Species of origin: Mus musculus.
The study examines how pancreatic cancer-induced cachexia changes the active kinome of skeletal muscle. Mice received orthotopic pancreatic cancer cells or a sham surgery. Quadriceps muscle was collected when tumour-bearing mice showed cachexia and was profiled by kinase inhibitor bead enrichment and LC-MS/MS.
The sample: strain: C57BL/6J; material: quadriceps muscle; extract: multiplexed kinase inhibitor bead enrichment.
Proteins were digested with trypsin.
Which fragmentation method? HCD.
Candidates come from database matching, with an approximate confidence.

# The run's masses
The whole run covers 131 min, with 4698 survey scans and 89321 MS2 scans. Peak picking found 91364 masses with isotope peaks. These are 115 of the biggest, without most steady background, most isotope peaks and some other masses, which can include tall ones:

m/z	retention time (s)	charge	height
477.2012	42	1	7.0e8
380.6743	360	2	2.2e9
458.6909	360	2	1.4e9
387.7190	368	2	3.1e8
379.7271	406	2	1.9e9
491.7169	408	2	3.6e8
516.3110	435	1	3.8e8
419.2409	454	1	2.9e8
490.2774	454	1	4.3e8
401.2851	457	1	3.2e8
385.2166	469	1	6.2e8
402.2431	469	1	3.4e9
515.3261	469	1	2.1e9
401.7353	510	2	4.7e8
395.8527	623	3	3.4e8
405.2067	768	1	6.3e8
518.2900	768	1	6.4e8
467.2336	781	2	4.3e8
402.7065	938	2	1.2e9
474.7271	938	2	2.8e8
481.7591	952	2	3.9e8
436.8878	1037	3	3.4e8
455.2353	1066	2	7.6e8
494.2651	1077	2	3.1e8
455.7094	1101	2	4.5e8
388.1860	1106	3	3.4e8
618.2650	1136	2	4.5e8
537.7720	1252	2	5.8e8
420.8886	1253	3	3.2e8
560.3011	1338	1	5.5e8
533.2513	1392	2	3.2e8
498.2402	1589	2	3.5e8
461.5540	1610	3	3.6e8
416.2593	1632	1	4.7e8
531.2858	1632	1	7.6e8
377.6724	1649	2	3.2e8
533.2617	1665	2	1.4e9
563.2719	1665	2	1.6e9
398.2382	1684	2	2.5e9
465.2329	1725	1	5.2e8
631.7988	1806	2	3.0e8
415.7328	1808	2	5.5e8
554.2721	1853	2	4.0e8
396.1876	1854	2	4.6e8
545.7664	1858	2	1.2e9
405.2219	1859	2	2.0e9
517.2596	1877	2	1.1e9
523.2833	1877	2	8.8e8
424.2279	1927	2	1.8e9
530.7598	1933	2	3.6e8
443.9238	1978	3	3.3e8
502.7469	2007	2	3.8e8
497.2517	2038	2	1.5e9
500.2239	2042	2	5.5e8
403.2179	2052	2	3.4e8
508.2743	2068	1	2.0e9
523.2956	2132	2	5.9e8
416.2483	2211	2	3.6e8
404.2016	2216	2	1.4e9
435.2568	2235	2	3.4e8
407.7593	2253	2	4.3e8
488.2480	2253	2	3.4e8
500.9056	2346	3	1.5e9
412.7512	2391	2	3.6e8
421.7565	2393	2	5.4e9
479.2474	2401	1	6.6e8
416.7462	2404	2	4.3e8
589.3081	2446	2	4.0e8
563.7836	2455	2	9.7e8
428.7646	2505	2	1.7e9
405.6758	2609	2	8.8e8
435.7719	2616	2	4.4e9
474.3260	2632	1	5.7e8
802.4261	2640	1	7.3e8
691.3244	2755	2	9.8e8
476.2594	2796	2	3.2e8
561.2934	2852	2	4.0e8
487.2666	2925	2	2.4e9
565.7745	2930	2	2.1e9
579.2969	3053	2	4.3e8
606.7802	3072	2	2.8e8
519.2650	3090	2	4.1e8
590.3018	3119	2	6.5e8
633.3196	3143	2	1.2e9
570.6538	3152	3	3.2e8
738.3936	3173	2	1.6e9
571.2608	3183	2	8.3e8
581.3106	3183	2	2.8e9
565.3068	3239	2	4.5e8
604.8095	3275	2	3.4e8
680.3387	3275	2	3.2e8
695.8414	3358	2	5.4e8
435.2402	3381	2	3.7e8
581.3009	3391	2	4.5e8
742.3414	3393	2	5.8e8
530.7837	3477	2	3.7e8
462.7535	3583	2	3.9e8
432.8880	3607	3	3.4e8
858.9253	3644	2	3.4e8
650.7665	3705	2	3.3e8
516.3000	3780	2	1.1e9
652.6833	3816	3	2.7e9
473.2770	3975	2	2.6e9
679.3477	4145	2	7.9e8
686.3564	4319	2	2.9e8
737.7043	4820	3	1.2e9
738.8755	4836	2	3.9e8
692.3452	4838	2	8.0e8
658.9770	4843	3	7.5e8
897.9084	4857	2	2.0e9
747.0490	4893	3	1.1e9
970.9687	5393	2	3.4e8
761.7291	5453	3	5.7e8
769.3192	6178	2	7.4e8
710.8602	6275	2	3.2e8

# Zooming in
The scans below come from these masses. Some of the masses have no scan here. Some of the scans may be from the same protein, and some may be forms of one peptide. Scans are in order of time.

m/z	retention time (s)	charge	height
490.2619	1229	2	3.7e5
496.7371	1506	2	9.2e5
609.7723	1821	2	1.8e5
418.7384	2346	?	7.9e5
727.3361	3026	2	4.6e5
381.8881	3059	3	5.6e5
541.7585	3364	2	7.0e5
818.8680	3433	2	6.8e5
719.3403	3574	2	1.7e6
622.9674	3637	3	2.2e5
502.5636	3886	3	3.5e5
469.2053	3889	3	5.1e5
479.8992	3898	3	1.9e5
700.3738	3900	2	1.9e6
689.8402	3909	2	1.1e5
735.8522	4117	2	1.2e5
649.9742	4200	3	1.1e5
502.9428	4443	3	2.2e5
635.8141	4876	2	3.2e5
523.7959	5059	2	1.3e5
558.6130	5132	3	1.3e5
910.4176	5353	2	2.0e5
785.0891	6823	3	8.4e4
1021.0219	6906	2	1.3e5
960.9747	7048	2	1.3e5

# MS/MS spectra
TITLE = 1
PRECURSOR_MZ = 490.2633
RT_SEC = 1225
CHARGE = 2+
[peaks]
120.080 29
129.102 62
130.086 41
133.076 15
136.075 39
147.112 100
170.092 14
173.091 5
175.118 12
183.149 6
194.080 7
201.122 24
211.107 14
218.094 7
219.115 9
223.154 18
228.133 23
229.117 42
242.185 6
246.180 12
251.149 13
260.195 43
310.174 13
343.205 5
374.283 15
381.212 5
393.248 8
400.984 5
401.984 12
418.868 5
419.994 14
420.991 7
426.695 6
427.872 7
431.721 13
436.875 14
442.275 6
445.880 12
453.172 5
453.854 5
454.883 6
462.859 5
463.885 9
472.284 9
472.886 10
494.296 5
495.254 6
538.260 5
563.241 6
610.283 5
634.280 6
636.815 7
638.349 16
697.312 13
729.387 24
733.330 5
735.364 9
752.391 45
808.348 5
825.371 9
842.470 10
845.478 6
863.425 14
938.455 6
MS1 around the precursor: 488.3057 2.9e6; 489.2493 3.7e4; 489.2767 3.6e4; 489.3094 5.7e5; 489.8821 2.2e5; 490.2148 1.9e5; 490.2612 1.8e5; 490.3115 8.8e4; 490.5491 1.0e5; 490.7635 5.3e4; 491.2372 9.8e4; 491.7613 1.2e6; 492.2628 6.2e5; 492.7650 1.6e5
Peptide call: VQNGSTFVK, 99%
Source protein: Glycogen debranching enzyme (Agl, F8VPN4)
Peak annotations: 147.112 is y1; 246.180 is y2; 393.248 is y3; 494.296 is y4; 638.349 is y6; 752.391 is y7; 228.133 is b2; 129.102 is y1-H2O; 130.086 is y1-NH3; 735.364 is y7-NH3; 863.425 is y8-NH3; 431.721 is y8-H2O++; 211.107 is b2-NH3; 120.080 is Imm-F

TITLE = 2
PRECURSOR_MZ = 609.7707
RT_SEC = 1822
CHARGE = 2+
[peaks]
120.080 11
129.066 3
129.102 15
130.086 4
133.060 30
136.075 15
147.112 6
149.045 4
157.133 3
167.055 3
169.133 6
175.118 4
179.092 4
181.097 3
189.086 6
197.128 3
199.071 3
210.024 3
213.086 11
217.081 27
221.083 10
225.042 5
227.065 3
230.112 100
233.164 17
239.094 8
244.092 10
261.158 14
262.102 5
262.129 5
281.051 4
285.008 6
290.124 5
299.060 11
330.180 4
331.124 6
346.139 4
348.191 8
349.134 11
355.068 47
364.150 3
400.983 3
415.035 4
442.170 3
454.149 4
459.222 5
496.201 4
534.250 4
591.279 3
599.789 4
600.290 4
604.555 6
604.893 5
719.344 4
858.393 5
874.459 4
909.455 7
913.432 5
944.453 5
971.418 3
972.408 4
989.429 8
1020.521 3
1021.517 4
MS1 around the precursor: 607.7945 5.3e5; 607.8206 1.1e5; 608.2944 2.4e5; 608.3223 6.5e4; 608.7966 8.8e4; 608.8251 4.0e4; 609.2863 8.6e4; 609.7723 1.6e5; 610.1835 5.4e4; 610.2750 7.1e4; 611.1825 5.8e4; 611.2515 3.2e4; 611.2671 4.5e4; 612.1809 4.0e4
Peptide call: KDENSINGMPN, 55%; something else, 45%
Source protein: Glycogen debranching enzyme (Agl, F8VPN4), if the peptide is right
Peak annotations: 133.060 is y1; 230.112 is y2; 858.393 is b8; 989.429 is b9; 213.086 is y2-NH3; 971.418 is b9-H2O; 972.408 is b9-NH3; 331.124 is int ENS

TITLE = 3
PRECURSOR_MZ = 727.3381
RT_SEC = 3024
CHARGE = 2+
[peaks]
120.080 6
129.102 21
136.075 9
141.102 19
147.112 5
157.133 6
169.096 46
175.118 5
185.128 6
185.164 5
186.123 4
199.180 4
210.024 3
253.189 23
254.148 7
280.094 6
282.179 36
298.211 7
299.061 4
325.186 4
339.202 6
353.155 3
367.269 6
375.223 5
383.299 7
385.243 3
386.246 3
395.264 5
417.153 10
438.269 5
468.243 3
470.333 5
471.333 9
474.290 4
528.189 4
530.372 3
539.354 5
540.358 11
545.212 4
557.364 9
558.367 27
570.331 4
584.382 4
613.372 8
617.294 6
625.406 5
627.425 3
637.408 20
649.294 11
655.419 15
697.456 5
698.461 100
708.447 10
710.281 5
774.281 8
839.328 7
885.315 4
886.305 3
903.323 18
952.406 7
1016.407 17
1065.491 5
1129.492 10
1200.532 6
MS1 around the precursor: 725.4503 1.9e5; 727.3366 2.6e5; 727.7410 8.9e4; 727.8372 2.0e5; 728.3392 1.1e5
Peptide call: GVPALIENDQHM[Oxidation]N, 99%
Source protein: Glycogen debranching enzyme (Agl, F8VPN4)
Peak annotations: 280.094 is y2; 417.153 is y3; 545.212 is y4; 774.281 is y6; 903.323 is y7; 1016.407 is y8; 1129.492 is y9; 1200.532 is y10; 649.294 is y11++; 254.148 is b3; 325.186 is b4; 438.269 is b5; 353.155 is y3-CH4SO; 528.189 is y4-NH3; 710.281 is y6-CH4SO; 839.328 is y7-CH4SO; 885.315 is y7-H2O; 886.305 is y7-NH3; 952.406 is y8-CH4SO; 1065.491 is y9-CH4SO; 617.294 is y11-CH4SO++; 129.102 is a2; 282.179 is int PAL; 298.211 is int ALI; 395.264 is int PALI

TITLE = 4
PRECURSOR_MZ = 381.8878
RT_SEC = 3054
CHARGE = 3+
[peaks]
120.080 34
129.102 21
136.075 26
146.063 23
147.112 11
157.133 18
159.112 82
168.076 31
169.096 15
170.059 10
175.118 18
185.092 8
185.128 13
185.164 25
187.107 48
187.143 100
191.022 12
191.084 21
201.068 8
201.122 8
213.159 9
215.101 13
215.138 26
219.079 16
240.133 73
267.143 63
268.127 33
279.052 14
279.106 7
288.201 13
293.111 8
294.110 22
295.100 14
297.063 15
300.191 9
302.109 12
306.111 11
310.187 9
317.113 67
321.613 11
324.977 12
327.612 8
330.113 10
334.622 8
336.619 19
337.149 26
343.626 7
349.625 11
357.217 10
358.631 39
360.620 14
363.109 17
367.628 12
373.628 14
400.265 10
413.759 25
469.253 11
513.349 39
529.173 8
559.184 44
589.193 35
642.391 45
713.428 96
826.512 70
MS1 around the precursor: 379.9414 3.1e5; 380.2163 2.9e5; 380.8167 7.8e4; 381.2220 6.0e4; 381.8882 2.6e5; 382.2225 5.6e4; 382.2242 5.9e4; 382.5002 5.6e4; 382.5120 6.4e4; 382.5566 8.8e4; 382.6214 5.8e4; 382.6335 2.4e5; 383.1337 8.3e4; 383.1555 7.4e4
Peptide call: MSVLAEIRPK, 99%
Source protein: Glycogen debranching enzyme (Agl, F8VPN4)
Peak annotations: 147.112 is y1; 400.265 is y3; 513.349 is y4; 642.391 is y5; 713.428 is y6; 357.217 is y6++; 826.512 is y7; 413.759 is y7++; 219.079 is b2; 129.102 is y1-H2O; 201.068 is b2-H2O; 191.084 is a2; 300.191 is int SVL

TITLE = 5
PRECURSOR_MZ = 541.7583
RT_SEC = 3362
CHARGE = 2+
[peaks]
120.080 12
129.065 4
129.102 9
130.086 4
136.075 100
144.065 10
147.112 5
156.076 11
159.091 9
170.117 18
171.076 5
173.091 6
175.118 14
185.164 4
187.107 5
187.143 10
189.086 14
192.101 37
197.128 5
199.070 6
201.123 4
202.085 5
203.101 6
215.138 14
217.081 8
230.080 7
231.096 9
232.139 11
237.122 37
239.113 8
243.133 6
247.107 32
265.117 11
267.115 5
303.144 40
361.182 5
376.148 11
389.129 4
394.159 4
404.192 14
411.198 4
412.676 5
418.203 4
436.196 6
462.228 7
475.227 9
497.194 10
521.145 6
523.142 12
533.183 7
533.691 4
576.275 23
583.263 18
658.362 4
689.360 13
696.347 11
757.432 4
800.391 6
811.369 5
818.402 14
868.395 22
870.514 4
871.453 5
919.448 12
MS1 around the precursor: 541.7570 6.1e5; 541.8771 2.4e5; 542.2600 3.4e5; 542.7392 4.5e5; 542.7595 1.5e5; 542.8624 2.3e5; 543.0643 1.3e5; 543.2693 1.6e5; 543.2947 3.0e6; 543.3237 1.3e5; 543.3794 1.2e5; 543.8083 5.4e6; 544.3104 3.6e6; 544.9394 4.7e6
Peptide call: YTEITATHF, 99%
Source protein: Glycogen debranching enzyme (Agl, F8VPN4)
Peak annotations: 303.144 is y2; 404.192 is y3; 475.227 is y4; 576.275 is y5; 689.360 is y6; 818.402 is y7; 919.448 is y8; 265.117 is b2; 394.159 is b3; 800.391 is y7-H2O; 247.107 is b2-H2O; 376.148 is b3-H2O; 237.122 is a2; 173.091 is int TA; 187.143 is int IT-CO; 197.128 is int IT-H2O; 203.101 is int TE-CO; 215.138 is int IT; 231.096 is int TE; 239.113 is int TH; 243.133 is int EI; 411.198 is int TATH; 120.080 is Imm-F; 136.075 is Imm-Y

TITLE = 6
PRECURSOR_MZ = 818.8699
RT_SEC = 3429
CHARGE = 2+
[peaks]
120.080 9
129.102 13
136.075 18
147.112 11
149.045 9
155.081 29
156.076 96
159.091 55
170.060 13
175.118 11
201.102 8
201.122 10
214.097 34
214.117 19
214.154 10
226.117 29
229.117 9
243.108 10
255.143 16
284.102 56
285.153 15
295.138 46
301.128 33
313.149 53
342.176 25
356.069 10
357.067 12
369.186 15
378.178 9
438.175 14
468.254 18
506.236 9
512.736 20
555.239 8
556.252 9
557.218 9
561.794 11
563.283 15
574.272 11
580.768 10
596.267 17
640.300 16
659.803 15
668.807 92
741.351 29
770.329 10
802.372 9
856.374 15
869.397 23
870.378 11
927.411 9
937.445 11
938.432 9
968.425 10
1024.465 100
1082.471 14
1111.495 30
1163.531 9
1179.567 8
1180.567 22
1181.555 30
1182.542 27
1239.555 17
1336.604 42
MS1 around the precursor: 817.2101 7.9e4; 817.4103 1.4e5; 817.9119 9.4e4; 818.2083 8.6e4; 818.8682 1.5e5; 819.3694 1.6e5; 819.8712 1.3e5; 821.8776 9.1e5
Peptide call: WNPGASPADTGDVNVH, 99%
Source protein: Glycogen debranching enzyme (Agl, F8VPN4)
Peak annotations: 156.076 is y1; 255.143 is y2; 369.186 is y3; 468.254 is y4; 640.300 is y6; 741.351 is y7; 856.374 is y8; 927.411 is y9; 1024.465 is y10; 512.736 is y10++; 1111.495 is y11; 556.252 is y11++; 1182.542 is y12; 1239.555 is y13; 1336.604 is y14; 668.807 is y14++; 301.128 is b2; 659.803 is y14-H2O++; 284.102 is b2-NH3; 438.175 is b4-NH3; 155.081 is int PG; 214.117 is int VN; 226.117 is int PGA; 313.149 is int PGAS; 557.218 is int PADTGD; 159.091 is Imm-W

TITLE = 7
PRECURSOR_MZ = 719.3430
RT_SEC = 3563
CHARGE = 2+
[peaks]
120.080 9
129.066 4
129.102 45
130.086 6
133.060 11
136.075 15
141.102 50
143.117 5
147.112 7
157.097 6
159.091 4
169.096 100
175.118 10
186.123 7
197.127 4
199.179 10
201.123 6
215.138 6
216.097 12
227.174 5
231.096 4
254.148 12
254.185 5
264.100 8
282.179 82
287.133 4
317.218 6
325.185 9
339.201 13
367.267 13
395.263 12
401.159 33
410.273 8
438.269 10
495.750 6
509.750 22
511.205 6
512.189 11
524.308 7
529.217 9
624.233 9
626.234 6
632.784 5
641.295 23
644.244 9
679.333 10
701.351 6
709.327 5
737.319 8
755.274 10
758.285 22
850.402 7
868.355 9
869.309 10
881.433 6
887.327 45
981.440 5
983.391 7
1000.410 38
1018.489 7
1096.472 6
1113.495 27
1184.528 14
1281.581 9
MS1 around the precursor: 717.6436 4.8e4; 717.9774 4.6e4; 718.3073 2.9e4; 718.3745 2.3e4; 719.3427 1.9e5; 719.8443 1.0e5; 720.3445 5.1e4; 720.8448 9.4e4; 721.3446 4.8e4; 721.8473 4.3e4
Against scan 3, this peptide measures about 15.99 Da lighter. Shared peaks include scan 3's b3, b4 and b5. Shifted by that mass: scan 3's y2 to 264.100, y3 to 401.159, y4 to 529.217, y6 to 758.285, y7 to 887.327.
Peptide call: GVPALIENDQHMN, 99%
Source protein: Glycogen debranching enzyme (Agl, F8VPN4)
Peak annotations: 133.060 is y1; 264.100 is y2; 401.159 is y3; 529.217 is y4; 644.244 is y5; 758.285 is y6; 887.327 is y7; 1000.410 is y8; 1113.495 is y9; 1184.528 is y10; 1281.581 is y11; 641.295 is y11++; 157.097 is b2; 254.148 is b3; 325.185 is b4; 438.269 is b5; 511.205 is y4-H2O; 512.189 is y4-NH3; 626.234 is y5-H2O; 869.309 is y7-H2O; 983.391 is y8-NH3; 1096.472 is y9-NH3; 632.784 is y11-NH3++; 129.102 is a2; 410.273 is a5; 141.102 is int PA-CO; 169.096 is int PA; 197.127 is int VP; 199.179 is int LI-CO; 227.174 is int LI; 282.179 is int PAL; 395.263 is int PALI; 524.308 is int PALIE

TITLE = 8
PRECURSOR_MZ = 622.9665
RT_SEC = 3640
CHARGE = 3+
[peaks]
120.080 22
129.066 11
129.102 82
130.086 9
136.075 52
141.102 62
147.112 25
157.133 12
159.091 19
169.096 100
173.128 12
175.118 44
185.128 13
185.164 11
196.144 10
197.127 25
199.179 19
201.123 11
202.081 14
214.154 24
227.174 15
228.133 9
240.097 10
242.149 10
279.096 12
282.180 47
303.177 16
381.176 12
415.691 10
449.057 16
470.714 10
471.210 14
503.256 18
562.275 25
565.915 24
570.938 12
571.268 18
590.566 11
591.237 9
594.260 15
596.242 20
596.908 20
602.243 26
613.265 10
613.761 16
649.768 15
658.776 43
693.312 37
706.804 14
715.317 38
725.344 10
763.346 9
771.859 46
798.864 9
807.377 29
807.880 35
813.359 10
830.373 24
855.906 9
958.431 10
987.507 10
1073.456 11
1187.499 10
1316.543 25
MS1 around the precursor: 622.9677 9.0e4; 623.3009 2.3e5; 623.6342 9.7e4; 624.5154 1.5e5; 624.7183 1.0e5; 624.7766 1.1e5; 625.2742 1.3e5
Against scan 7, this peptide measures about 429.21 Da heavier. Moved by the same mass: scan 7's y1 to 562.275 (y4 here), y2 to 693.312 (y5 here), y3 to 830.373 (y6 here), y4 to 958.431 (y7 here), y5 to 1073.456 (y8 here).
Peptide call: GVPALIENDQHMNC[Carbamidomethyl]IR, 99%
Source protein: Glycogen debranching enzyme (Agl, F8VPN4)
Peak annotations: 175.118 is y1; 562.275 is y4; 693.312 is y5; 830.373 is y6; 415.691 is y6++; 958.431 is y7; 1073.456 is y8; 1187.499 is y9; 1316.543 is y10; 658.776 is y10++; 715.317 is y11++; 771.859 is y12++; 807.377 is y13++; 855.906 is y14++; 570.938 is y14+++; 471.210 is y7-NH3++; 649.768 is y10-H2O++; 706.804 is y11-NH3++; 763.346 is y12-NH3++; 798.864 is y13-NH3++; 129.102 is a2; 282.180 is int PAL; 571.268 is y14+++ M+1; 807.880 is y13++ M+1

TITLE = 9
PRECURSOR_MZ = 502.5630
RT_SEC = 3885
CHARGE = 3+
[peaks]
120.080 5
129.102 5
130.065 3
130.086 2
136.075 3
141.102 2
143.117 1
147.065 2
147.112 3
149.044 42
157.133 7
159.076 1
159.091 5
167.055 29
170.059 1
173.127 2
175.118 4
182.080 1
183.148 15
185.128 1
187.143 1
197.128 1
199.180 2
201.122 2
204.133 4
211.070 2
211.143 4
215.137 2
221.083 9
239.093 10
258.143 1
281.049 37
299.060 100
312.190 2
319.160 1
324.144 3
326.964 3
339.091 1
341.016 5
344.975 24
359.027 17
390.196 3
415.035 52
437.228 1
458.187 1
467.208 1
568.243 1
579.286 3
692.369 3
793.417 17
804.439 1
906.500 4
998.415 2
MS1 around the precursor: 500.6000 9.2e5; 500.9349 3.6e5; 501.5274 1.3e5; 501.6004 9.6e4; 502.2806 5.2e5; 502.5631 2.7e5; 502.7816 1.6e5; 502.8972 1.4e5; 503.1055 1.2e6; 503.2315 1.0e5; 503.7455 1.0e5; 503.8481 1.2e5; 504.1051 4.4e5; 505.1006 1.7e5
Peptide call: ALWHFSC[Carbamidomethyl]DVADGK, 90%
Source protein: Glycogen debranching enzyme (Agl, F8VPN4)
Peak annotations: 147.112 is y1; 204.133 is y2; 319.160 is y3; 390.196 is y4; 998.415 is y9; 568.243 is y10++; 185.128 is b2; 129.102 is y1-H2O; 130.086 is y1-NH3; 157.133 is a2; 120.080 is Imm-F; 159.091 is Imm-W

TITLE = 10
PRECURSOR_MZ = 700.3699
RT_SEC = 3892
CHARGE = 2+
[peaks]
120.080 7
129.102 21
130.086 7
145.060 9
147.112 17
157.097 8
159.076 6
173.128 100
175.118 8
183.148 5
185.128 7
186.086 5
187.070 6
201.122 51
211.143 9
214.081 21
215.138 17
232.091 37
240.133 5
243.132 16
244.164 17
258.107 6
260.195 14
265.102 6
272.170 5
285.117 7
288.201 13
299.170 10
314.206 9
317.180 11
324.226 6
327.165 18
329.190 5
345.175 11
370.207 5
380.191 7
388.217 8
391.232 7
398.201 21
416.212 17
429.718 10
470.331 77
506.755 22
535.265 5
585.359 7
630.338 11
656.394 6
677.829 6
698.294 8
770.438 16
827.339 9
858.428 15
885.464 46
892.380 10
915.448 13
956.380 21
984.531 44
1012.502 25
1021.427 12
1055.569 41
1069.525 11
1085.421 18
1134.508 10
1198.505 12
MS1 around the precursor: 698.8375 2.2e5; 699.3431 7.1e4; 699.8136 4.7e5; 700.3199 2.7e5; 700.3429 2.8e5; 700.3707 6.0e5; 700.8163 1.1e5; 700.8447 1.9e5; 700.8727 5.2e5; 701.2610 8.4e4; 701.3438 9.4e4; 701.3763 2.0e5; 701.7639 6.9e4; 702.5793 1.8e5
Peptide call: SGSLAVDNADPILK, 99%
Source protein: Glycogen debranching enzyme (Agl, F8VPN4)
Peak annotations: 147.112 is y1; 260.195 is y2; 470.331 is y4; 585.359 is y5; 656.394 is y6; 770.438 is y7; 885.464 is y8; 984.531 is y9; 1055.569 is y10; 145.060 is b2; 232.091 is b3; 345.175 is b4; 416.212 is b5; 129.102 is y1-H2O; 130.086 is y1-NH3; 214.081 is b3-H2O; 327.165 is b4-H2O; 398.201 is b5-H2O; 317.180 is a4; 388.217 is a5; 159.076 is int AD-CO; 173.128 is int SL-CO; 183.148 is int PI-CO; 185.128 is int LA; 186.086 is int NA; 187.070 is int AD; 201.122 is int SL; 211.143 is int PI; 324.226 is int PIL
Probable co-eluting peptide: GVSSGPGPMGLMGPR/2 at m/z 700.34, with 157.097 is b2; 175.118 is y1; 272.170 is y2; 329.190 is y3; 630.338 is y6; 858.428 is y8; 915.448 is y9; 1012.502 is y10; 1069.525 is y11

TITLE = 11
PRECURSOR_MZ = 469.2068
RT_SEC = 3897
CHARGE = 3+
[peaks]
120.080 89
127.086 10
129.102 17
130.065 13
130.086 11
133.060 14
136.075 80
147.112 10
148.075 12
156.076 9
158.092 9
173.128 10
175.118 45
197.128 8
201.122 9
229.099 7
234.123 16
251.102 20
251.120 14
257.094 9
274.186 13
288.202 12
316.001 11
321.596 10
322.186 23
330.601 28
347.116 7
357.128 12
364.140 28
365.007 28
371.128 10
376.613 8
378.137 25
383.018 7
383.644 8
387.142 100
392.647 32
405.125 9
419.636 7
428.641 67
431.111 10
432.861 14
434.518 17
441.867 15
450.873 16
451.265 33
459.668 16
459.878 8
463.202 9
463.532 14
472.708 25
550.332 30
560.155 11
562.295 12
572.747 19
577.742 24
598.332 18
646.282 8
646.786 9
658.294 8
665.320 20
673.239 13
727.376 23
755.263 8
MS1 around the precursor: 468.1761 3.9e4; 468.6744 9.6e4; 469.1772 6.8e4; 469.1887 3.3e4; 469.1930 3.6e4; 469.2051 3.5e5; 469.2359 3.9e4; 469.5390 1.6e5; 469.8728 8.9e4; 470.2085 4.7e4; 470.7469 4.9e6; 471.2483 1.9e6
Peptide call: NFAEPGSDVYLR with a potassium ion in place of a proton (+37.956 Da); the site is not settled, 90%
Source protein: Glycogen debranching enzyme (Agl, F8VPN4)
Peak annotations: 175.118 is y1; 288.202 is y2; 451.265 is y3; 550.332 is y4; 472.708 is y8++; 572.747 is y10++; 646.282 is y11++; 158.092 is y1-NH3; 234.123 is a2; 463.202 is prec-H2O+++; 463.532 is prec-NH3+++; 120.080 is Imm-F; 136.075 is Imm-Y; 646.786 is y11++ M+1

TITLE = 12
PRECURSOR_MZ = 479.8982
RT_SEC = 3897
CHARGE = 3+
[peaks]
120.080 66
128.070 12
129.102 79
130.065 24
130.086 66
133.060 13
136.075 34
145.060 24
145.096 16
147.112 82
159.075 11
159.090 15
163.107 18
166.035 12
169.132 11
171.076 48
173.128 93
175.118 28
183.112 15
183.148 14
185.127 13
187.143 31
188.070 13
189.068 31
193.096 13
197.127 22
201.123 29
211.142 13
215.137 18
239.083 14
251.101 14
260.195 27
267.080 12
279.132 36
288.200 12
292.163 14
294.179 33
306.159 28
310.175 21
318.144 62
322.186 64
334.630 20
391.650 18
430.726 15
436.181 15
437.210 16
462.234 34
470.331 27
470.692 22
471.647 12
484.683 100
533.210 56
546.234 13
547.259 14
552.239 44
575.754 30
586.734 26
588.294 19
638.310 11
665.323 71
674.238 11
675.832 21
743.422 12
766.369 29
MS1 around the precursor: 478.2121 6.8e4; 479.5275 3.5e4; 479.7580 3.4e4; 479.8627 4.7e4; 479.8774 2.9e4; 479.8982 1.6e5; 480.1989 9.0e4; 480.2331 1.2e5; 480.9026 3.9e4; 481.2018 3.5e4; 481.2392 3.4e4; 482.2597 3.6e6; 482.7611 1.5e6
Relative to scan 10, the neutral mass is about 37.95 Da heavier. Recurring here: that scan's b2, y1, y2 and y4.
Peptide call: SGSLAVDNADPILK and a calcium ion in place of two protons (+37.947 Da), position not fixed by the fragments, 90%
Source protein: Glycogen debranching enzyme (Agl, F8VPN4)
Peak annotations: 147.112 is y1; 260.195 is y2; 187.143 is y3++; 470.331 is y4; 547.259 is y10++; 675.832 is y13++; 145.060 is b2; 129.102 is y1-H2O; 130.086 is y1-NH3; 638.310 is y12-H2O++

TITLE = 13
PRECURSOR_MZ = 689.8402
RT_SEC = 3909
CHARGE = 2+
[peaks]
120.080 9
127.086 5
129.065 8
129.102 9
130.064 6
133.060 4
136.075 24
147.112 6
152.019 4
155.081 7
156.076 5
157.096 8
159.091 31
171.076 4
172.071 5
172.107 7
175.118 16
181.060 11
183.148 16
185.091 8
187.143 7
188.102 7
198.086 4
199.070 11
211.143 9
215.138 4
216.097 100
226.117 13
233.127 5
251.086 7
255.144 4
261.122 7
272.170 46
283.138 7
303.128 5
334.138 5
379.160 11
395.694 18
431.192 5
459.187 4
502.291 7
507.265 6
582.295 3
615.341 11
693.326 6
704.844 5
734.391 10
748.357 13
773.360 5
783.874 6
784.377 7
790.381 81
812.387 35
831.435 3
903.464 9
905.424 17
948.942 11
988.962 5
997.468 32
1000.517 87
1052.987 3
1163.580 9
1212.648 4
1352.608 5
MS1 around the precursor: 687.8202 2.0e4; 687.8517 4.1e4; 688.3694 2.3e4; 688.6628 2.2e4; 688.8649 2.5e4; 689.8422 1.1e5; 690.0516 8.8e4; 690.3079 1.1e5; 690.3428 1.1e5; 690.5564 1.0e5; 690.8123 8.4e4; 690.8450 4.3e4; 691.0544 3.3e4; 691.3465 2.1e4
Peptide call: TNYPLPGEAFNR, 99%
Source protein: Glycogen debranching enzyme (Agl, F8VPN4)
Peak annotations: 175.118 is y1; 507.265 is y4; 693.326 is y6; 790.381 is y7; 395.694 is y7++; 903.464 is y8; 1000.517 is y9; 1163.580 is y10; 582.295 is y10++; 216.097 is b2; 379.160 is b3; 773.360 is y7-NH3; 198.086 is b2-H2O; 199.070 is b2-NH3; 459.187 is b4-NH3; 188.102 is a2; 127.086 is int PG-CO; 155.081 is int PG; 183.148 is int PL-CO; 211.143 is int PL; 233.127 is int YP-CO; 261.122 is int YP; 120.080 is Imm-F; 136.075 is Imm-Y

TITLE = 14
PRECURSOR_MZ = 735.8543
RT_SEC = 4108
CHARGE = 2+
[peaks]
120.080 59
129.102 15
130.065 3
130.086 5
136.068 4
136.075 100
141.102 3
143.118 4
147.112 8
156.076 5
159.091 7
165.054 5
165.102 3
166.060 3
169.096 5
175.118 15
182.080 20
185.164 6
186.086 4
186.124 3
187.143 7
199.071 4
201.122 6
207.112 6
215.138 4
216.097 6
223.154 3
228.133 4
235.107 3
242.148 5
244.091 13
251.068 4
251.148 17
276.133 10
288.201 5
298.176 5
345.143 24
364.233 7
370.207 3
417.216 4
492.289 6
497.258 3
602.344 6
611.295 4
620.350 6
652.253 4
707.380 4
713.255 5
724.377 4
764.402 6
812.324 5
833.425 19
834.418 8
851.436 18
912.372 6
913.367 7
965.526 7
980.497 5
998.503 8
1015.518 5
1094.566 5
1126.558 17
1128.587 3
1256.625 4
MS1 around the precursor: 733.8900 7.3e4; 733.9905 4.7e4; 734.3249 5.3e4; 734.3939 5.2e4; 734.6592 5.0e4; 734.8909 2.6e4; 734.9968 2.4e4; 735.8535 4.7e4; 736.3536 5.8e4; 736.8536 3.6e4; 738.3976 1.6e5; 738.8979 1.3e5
Peptide call: LHLQQSGSFQYY, 99%
Source protein: Glycogen debranching enzyme (Agl, F8VPN4)
Peak annotations: 182.080 is y1; 345.143 is y2; 251.148 is b2; 364.233 is b3; 492.289 is b4; 620.350 is b5; 707.380 is b6; 764.402 is b7; 851.436 is b8; 998.503 is b9; 1126.558 is b10; 602.344 is b5-H2O; 833.425 is b8-H2O; 417.216 is b8-H2O++; 980.497 is b9-H2O; 223.154 is a2; 207.112 is int SF-CO; 216.097 is int QS; 235.107 is int SF; 242.148 is int LQ; 276.133 is int FQ; 370.207 is int LQQ; 120.080 is Imm-F; 136.075 is Imm-Y

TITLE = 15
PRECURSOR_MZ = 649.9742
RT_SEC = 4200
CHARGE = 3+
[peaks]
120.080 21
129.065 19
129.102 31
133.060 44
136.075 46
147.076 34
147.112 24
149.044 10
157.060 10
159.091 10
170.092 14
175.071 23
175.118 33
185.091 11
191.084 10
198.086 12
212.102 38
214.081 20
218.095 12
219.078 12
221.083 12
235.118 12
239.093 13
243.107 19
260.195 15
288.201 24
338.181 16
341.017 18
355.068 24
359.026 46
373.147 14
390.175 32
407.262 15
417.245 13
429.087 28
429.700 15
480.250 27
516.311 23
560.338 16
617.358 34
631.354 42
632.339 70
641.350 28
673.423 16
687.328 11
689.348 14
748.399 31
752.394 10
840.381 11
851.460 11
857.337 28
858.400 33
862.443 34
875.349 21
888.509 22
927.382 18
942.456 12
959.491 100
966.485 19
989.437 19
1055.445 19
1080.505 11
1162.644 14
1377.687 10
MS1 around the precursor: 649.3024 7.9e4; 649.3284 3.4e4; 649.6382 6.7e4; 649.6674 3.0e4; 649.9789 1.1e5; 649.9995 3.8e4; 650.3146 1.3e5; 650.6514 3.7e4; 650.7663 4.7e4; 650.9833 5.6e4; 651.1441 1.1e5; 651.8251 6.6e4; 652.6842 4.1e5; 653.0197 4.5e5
Peptide call: KDENSINGMPNMTVELR, 99%
Source protein: Glycogen debranching enzyme (Agl, F8VPN4)
Peak annotations: 175.118 is y1; 288.201 is y2; 417.245 is y3; 516.311 is y4; 617.358 is y5; 748.399 is y6; 862.443 is y7; 959.491 is y8; 480.250 is y8++; 687.328 is b6; 858.400 is b8; 429.700 is b8++; 989.437 is b9; 942.456 is y8-NH3; 840.381 is b8-H2O
Probable co-eluting peptide: TEHGYEASIAGSAIATLQK/3 at m/z 649.66, with 147.112 is y1; 560.338 is y5; 673.423 is y6; 875.349 is b8; 888.509 is y9

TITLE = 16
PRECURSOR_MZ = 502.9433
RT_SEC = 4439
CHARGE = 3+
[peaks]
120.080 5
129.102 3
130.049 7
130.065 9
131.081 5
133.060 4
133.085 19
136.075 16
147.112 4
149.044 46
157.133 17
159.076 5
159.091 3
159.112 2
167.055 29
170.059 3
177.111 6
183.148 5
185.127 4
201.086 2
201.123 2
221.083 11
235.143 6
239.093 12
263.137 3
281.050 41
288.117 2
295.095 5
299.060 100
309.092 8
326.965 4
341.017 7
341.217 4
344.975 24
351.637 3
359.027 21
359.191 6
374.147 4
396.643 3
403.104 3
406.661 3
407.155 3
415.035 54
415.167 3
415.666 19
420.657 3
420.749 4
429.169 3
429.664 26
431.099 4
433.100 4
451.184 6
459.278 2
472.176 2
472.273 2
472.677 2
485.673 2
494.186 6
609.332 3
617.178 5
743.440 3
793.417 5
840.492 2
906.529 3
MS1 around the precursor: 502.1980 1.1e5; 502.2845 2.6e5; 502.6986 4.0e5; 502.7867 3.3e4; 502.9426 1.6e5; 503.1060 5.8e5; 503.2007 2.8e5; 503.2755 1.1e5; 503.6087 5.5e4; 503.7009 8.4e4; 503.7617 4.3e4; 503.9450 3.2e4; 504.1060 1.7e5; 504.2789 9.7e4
Peptide call: ALSAEEALIHLPDK, 60%; something else, 40%
Source protein: Glycogen debranching enzyme (Agl, F8VPN4), if the peptide is right
Peak annotations: 147.112 is y1; 359.191 is y3; 472.273 is y4; 609.332 is y5; 906.529 is y8; 185.127 is b2; 129.102 is y1-H2O; 157.133 is a2

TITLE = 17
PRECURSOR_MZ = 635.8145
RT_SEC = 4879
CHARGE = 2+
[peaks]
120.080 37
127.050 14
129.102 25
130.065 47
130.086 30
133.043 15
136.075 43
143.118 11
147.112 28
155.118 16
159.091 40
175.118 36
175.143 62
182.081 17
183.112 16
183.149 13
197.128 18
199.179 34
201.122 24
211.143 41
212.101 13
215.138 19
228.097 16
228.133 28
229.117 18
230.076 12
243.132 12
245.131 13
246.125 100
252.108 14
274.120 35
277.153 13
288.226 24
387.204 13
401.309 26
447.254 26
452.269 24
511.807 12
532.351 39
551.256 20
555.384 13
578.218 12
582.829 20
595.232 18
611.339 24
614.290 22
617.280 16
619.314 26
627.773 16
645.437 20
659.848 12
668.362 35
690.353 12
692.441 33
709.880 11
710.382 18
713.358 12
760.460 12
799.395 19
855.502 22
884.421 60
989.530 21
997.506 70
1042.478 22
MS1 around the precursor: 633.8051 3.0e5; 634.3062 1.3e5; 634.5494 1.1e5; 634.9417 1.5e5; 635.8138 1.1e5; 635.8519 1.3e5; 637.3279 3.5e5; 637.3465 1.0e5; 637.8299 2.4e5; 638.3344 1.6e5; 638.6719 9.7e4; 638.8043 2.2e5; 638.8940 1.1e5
Peptide call: C[Carbamidomethyl]LLGNVFYER, 98%
Source protein: Glycogen debranching enzyme (Agl, F8VPN4)
Peak annotations: 175.118 is y1; 614.290 is y4; 713.358 is y5; 884.421 is y7; 997.506 is y8; 274.120 is b2; 387.204 is b3; 133.043 is a1; 246.125 is a2; 120.080 is Imm-F; 136.075 is Imm-Y

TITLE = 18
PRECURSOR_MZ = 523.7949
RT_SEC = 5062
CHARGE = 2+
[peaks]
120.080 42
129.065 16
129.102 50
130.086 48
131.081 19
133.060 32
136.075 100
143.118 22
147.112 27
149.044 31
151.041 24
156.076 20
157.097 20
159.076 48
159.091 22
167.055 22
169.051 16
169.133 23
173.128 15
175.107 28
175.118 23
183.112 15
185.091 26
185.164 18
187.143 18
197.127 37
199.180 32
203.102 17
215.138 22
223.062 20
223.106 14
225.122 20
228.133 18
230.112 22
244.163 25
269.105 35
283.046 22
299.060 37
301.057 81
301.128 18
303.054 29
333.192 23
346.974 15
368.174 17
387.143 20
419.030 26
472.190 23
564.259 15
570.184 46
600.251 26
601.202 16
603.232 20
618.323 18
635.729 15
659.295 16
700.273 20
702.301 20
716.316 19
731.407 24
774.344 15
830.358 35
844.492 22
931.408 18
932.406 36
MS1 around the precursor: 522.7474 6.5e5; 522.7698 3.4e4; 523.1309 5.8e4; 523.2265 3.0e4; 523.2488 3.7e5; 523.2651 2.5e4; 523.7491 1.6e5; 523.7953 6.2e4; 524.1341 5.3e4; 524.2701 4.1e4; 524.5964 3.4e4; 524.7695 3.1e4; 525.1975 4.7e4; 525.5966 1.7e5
Peptide call: TTLLDVAWK, 99%
Source protein: Glycogen debranching enzyme (Agl, F8VPN4)
Peak annotations: 147.112 is y1; 333.192 is y2; 618.323 is y5; 731.407 is y6; 844.492 is y7; 203.102 is b2; 129.102 is y1-H2O; 130.086 is y1-NH3; 185.091 is b2-H2O; 175.107 is a2; 159.091 is Imm-W

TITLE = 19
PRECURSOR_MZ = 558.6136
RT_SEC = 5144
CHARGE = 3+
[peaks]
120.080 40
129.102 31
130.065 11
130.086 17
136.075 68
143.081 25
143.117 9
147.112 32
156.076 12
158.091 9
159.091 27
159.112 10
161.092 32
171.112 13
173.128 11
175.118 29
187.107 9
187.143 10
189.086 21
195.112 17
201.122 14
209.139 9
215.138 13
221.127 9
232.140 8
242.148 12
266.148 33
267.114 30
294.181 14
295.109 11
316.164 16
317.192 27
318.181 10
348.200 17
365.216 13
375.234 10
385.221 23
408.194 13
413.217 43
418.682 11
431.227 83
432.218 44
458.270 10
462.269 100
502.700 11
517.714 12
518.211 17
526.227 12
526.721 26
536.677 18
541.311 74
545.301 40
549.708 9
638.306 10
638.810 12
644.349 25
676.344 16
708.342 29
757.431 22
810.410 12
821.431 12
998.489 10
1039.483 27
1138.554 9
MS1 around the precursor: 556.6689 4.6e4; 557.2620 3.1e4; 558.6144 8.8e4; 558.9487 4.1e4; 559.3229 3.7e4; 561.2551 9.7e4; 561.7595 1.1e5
Peptide call: STPLHVAEYMLDAAR, 99%
Source protein: Glycogen debranching enzyme (Agl, F8VPN4)
Peak annotations: 175.118 is y1; 317.192 is y3; 432.218 is y4; 545.301 is y5; 676.344 is y6; 1039.483 is y9; 1138.554 is y10; 638.306 is y11++; 189.086 is b2; 318.181 is b6++; 998.489 is b9; 158.091 is y1-NH3; 161.092 is a2; 348.200 is int PLH; 408.194 is int YML; 136.075 is Imm-Y; 638.810 is y11++ M+1

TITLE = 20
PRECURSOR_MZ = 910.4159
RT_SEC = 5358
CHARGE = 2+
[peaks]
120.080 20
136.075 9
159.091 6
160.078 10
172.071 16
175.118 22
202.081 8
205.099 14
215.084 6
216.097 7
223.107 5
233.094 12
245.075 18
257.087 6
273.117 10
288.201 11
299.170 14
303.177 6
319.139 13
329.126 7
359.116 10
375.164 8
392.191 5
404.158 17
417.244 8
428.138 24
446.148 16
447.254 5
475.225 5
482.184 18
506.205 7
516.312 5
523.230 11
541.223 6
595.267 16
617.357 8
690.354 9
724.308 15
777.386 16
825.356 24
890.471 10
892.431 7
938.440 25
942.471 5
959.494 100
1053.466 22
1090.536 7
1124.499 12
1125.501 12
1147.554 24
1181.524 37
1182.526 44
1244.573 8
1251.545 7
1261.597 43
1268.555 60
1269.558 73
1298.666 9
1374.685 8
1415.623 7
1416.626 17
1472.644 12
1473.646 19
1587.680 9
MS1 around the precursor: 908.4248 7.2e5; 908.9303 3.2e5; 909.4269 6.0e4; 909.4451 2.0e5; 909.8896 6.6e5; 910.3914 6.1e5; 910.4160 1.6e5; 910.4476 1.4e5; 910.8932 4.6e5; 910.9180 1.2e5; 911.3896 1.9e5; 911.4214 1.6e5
Relative to scan 15, the neutral mass is about 128.08 Da lighter. Recurring here: that scan's y1, y2, y3, y4, y5 and y8.
Peptide call: DENSINGMPNMTVELR, 99%
Source protein: Glycogen debranching enzyme (Agl, F8VPN4)
Peak annotations: 175.118 is y1; 288.201 is y2; 417.244 is y3; 516.312 is y4; 617.357 is y5; 959.494 is y8; 1090.536 is y9; 1147.554 is y10; 1261.597 is y11; 1374.685 is y12; 245.075 is b2; 359.116 is b3; 446.148 is b4; 942.471 is y8-NH3; 1244.573 is y11-NH3; 428.138 is b4-H2O; 541.223 is b5-H2O

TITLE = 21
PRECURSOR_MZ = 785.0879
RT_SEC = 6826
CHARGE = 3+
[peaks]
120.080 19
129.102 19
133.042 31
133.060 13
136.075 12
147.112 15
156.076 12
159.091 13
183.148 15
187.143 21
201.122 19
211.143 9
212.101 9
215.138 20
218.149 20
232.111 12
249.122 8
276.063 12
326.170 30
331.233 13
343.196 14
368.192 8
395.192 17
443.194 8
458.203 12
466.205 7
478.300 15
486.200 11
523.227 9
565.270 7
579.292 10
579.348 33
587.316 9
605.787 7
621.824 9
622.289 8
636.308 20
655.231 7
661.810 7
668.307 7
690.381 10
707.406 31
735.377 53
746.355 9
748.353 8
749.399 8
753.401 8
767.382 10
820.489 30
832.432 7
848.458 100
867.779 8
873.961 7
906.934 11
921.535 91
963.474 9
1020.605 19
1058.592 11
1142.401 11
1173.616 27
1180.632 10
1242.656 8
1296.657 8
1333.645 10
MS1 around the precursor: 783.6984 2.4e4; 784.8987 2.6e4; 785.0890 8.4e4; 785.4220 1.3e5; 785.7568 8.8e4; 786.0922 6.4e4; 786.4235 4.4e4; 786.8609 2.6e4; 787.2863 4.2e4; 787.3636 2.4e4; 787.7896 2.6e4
Peptide call: IGVDNHVLPLDC[Carbamidomethyl]VTLQTFLAK, 99%
Source protein: Glycogen debranching enzyme (Agl, F8VPN4)
Peak annotations: 147.112 is y1; 218.149 is y2; 331.233 is y3; 478.300 is y4; 579.348 is y5; 707.406 is y6; 820.489 is y7; 921.535 is y8; 1020.605 is y9; 1180.632 is y10; 753.401 is y13++; 636.308 is b6; 735.377 is b7; 368.192 is b7++; 848.458 is b8; 1058.592 is b10; 1173.616 is b11; 587.316 is b11++; 1333.645 is b12; 767.382 is b14++; 129.102 is y1-H2O; 201.122 is y2-NH3; 690.381 is y6-NH3; 183.148 is int LP-CO; 187.143 is int TL-CO; 211.143 is int LP; 215.138 is int TL; 249.122 is int TF; 276.063 is int DC[Carbamidomethyl]; 326.170 is int PLD; 343.196 is int TLQ; 466.205 is int VDNH; 486.200 is int PLDC[Carbamidomethyl]; 120.080 is Imm-F; 133.042 is Imm-C(cam)

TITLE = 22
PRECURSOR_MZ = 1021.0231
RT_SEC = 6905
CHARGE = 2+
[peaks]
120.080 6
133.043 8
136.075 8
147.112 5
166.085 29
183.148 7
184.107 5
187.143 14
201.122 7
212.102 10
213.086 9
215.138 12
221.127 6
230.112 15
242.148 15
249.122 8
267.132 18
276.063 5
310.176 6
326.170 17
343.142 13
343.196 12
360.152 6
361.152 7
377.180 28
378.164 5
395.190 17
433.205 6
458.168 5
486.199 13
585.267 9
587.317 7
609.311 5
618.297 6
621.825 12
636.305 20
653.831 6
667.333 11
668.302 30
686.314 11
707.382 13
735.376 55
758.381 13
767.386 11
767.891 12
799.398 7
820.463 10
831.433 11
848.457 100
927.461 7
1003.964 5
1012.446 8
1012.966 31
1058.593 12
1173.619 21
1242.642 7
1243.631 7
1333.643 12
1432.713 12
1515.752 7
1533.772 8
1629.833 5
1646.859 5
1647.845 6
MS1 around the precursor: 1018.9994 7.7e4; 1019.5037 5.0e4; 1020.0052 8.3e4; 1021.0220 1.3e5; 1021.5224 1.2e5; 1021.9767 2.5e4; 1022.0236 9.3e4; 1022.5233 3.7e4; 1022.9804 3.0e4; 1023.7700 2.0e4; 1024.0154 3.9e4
Compared with scan 21, this peptide measures about 312.21 Da lighter. Recurring here: scan 21's b6, b7, b8, b10, b11, b11++, b12 and b14++. Moved by the same mass: scan 21's y4 to 166.085 (y1 here), y5 to 267.132 (y2 here), y6 to 395.190 (y3 here).
Peptide call: IGVDNHVLPLDC[Carbamidomethyl]VTLQTF, 99%
Source protein: Glycogen debranching enzyme (Agl, F8VPN4)
Peak annotations: 166.085 is y1; 267.132 is y2; 395.190 is y3; 636.305 is b6; 735.376 is b7; 848.457 is b8; 1058.593 is b10; 1173.619 is b11; 587.317 is b11++; 1333.643 is b12; 667.333 is b12++; 1432.713 is b13; 1533.772 is b14; 767.386 is b14++; 1646.859 is b15; 249.122 is y2-H2O; 377.180 is y3-H2O; 378.164 is y3-NH3; 927.461 is y16-NH3++; 618.297 is b6-H2O; 831.433 is b8-NH3; 1515.752 is b14-H2O; 758.381 is b14-H2O++; 1629.833 is b15-NH3; 707.382 is a7; 820.463 is a8; 187.143 is int TL-CO; 201.122 is int VT; 212.102 is int QT-H2O; 215.138 is int TL; 230.112 is int QT; 242.148 is int LQ; 276.063 is int DC[Carbamidomethyl]; 326.170 is int PLD; 343.142 is int C[Carbamidomethyl]VT-H2O; 343.196 is int TLQ; 361.152 is int C[Carbamidomethyl]VT; 486.199 is int PLDC[Carbamidomethyl]; 585.267 is int PLDC[Carbamidomethyl]V; 686.314 is int PLDC[Carbamidomethyl]VT; 120.080 is Imm-F; 133.043 is Imm-C(cam); 767.891 is b14++ M+1

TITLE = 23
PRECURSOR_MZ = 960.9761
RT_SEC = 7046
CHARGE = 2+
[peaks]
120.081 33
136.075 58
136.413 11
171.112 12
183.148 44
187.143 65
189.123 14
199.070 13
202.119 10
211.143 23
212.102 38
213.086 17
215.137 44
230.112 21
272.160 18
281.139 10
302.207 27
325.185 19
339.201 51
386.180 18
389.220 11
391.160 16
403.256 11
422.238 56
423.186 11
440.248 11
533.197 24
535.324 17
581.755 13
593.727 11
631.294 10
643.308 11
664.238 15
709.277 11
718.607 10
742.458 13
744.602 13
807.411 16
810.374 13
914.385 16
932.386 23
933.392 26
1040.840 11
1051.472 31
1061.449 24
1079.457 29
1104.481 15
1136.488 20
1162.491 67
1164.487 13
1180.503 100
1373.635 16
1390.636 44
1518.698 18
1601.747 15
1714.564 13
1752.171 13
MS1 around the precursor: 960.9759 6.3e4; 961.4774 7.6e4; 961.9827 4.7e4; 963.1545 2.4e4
Peptide call: ESGYNMIHFTPLQTLGL, 90%
Source protein: Glycogen debranching enzyme (Agl, F8VPN4)
Peak annotations: 189.123 is y2; 302.207 is y3; 403.256 is y4; 932.386 is b8; 1079.457 is b9; 1180.503 is b10; 1390.636 is b12; 1518.698 is b13; 810.374 is b14++; 171.112 is y2-H2O; 199.070 is b2-H2O; 533.197 is b5-H2O; 664.238 is b6-H2O; 914.385 is b8-H2O; 1061.449 is b9-H2O; 1162.491 is b10-H2O; 581.755 is b10-H2O++; 1601.747 is b14-H2O; 183.148 is int PL-CO; 187.143 is int TL-CO; 202.119 is int QT-CO; 211.143 is int PL; 212.102 is int QT-H2O; 215.137 is int TL; 230.112 is int QT; 272.160 is int TLG; 339.201 is int PLQ; 386.180 is int HFT; 440.248 is int TPLQ; 120.081 is Imm-F; 136.075 is Imm-Y; 933.392 is b8 M+1

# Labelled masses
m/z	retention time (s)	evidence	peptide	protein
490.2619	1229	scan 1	VQNGSTFVK	Agl
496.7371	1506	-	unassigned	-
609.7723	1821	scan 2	KDENSINGMPN (uncertain)	Agl, if the peptide is right
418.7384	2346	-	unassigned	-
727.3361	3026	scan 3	GVPALIENDQHM[Oxidation]N	Agl
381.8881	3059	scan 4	MSVLAEIRPK	Agl
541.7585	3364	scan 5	YTEITATHF	Agl
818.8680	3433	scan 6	WNPGASPADTGDVNVH	Agl
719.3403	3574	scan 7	GVPALIENDQHMN	Agl
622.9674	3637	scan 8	GVPALIENDQHMNC[Carbamidomethyl]IR	Agl
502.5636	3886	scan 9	ALWHFSC[Carbamidomethyl]DVADGK	Agl
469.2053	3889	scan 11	NFAEPGSDVYLR + a potassium ion in place of a proton (+37.956 Da) (site open)	Agl
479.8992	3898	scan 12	SGSLAVDNADPILK with a calcium ion in place of two protons (+37.947 Da) (unlocalised)	Agl
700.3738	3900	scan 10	SGSLAVDNADPILK	Agl
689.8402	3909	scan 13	TNYPLPGEAFNR	Agl
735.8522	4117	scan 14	LHLQQSGSFQYY	Agl
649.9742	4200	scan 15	KDENSINGMPNMTVELR	Agl
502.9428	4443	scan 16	ALSAEEALIHLPDK (uncertain)	Agl, if the peptide is right
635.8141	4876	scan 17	C[Carbamidomethyl]LLGNVFYER	Agl
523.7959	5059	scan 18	TTLLDVAWK	Agl
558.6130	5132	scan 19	STPLHVAEYMLDAAR	Agl
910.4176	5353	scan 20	DENSINGMPNMTVELR	Agl
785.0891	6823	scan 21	IGVDNHVLPLDC[Carbamidomethyl]VTLQTFLAK	Agl
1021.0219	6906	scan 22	IGVDNHVLPLDC[Carbamidomethyl]VTLQTF	Agl
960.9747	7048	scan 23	ESGYNMIHFTPLQTLGL	Agl

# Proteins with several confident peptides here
- Scans 1, 3, 4, 5, 6, 7, 8, 9, 10, 11, 12, 13, 14, 15, 17, 18, 19, 20, 21, 22 and 23: 19 peptides of Glycogen debranching enzyme (Agl, F8VPN4). These scans cover residues 48-59, 83-94, 115-135, 152-168, 253-265, 270-285, 399-408, 470-481, 512-520, 530-544, 680-695, 791-807, 876-889, 940-949, 1016-1024 and 1030-1038 of its 1532 residues. Scans 2 and 16 may belong here too.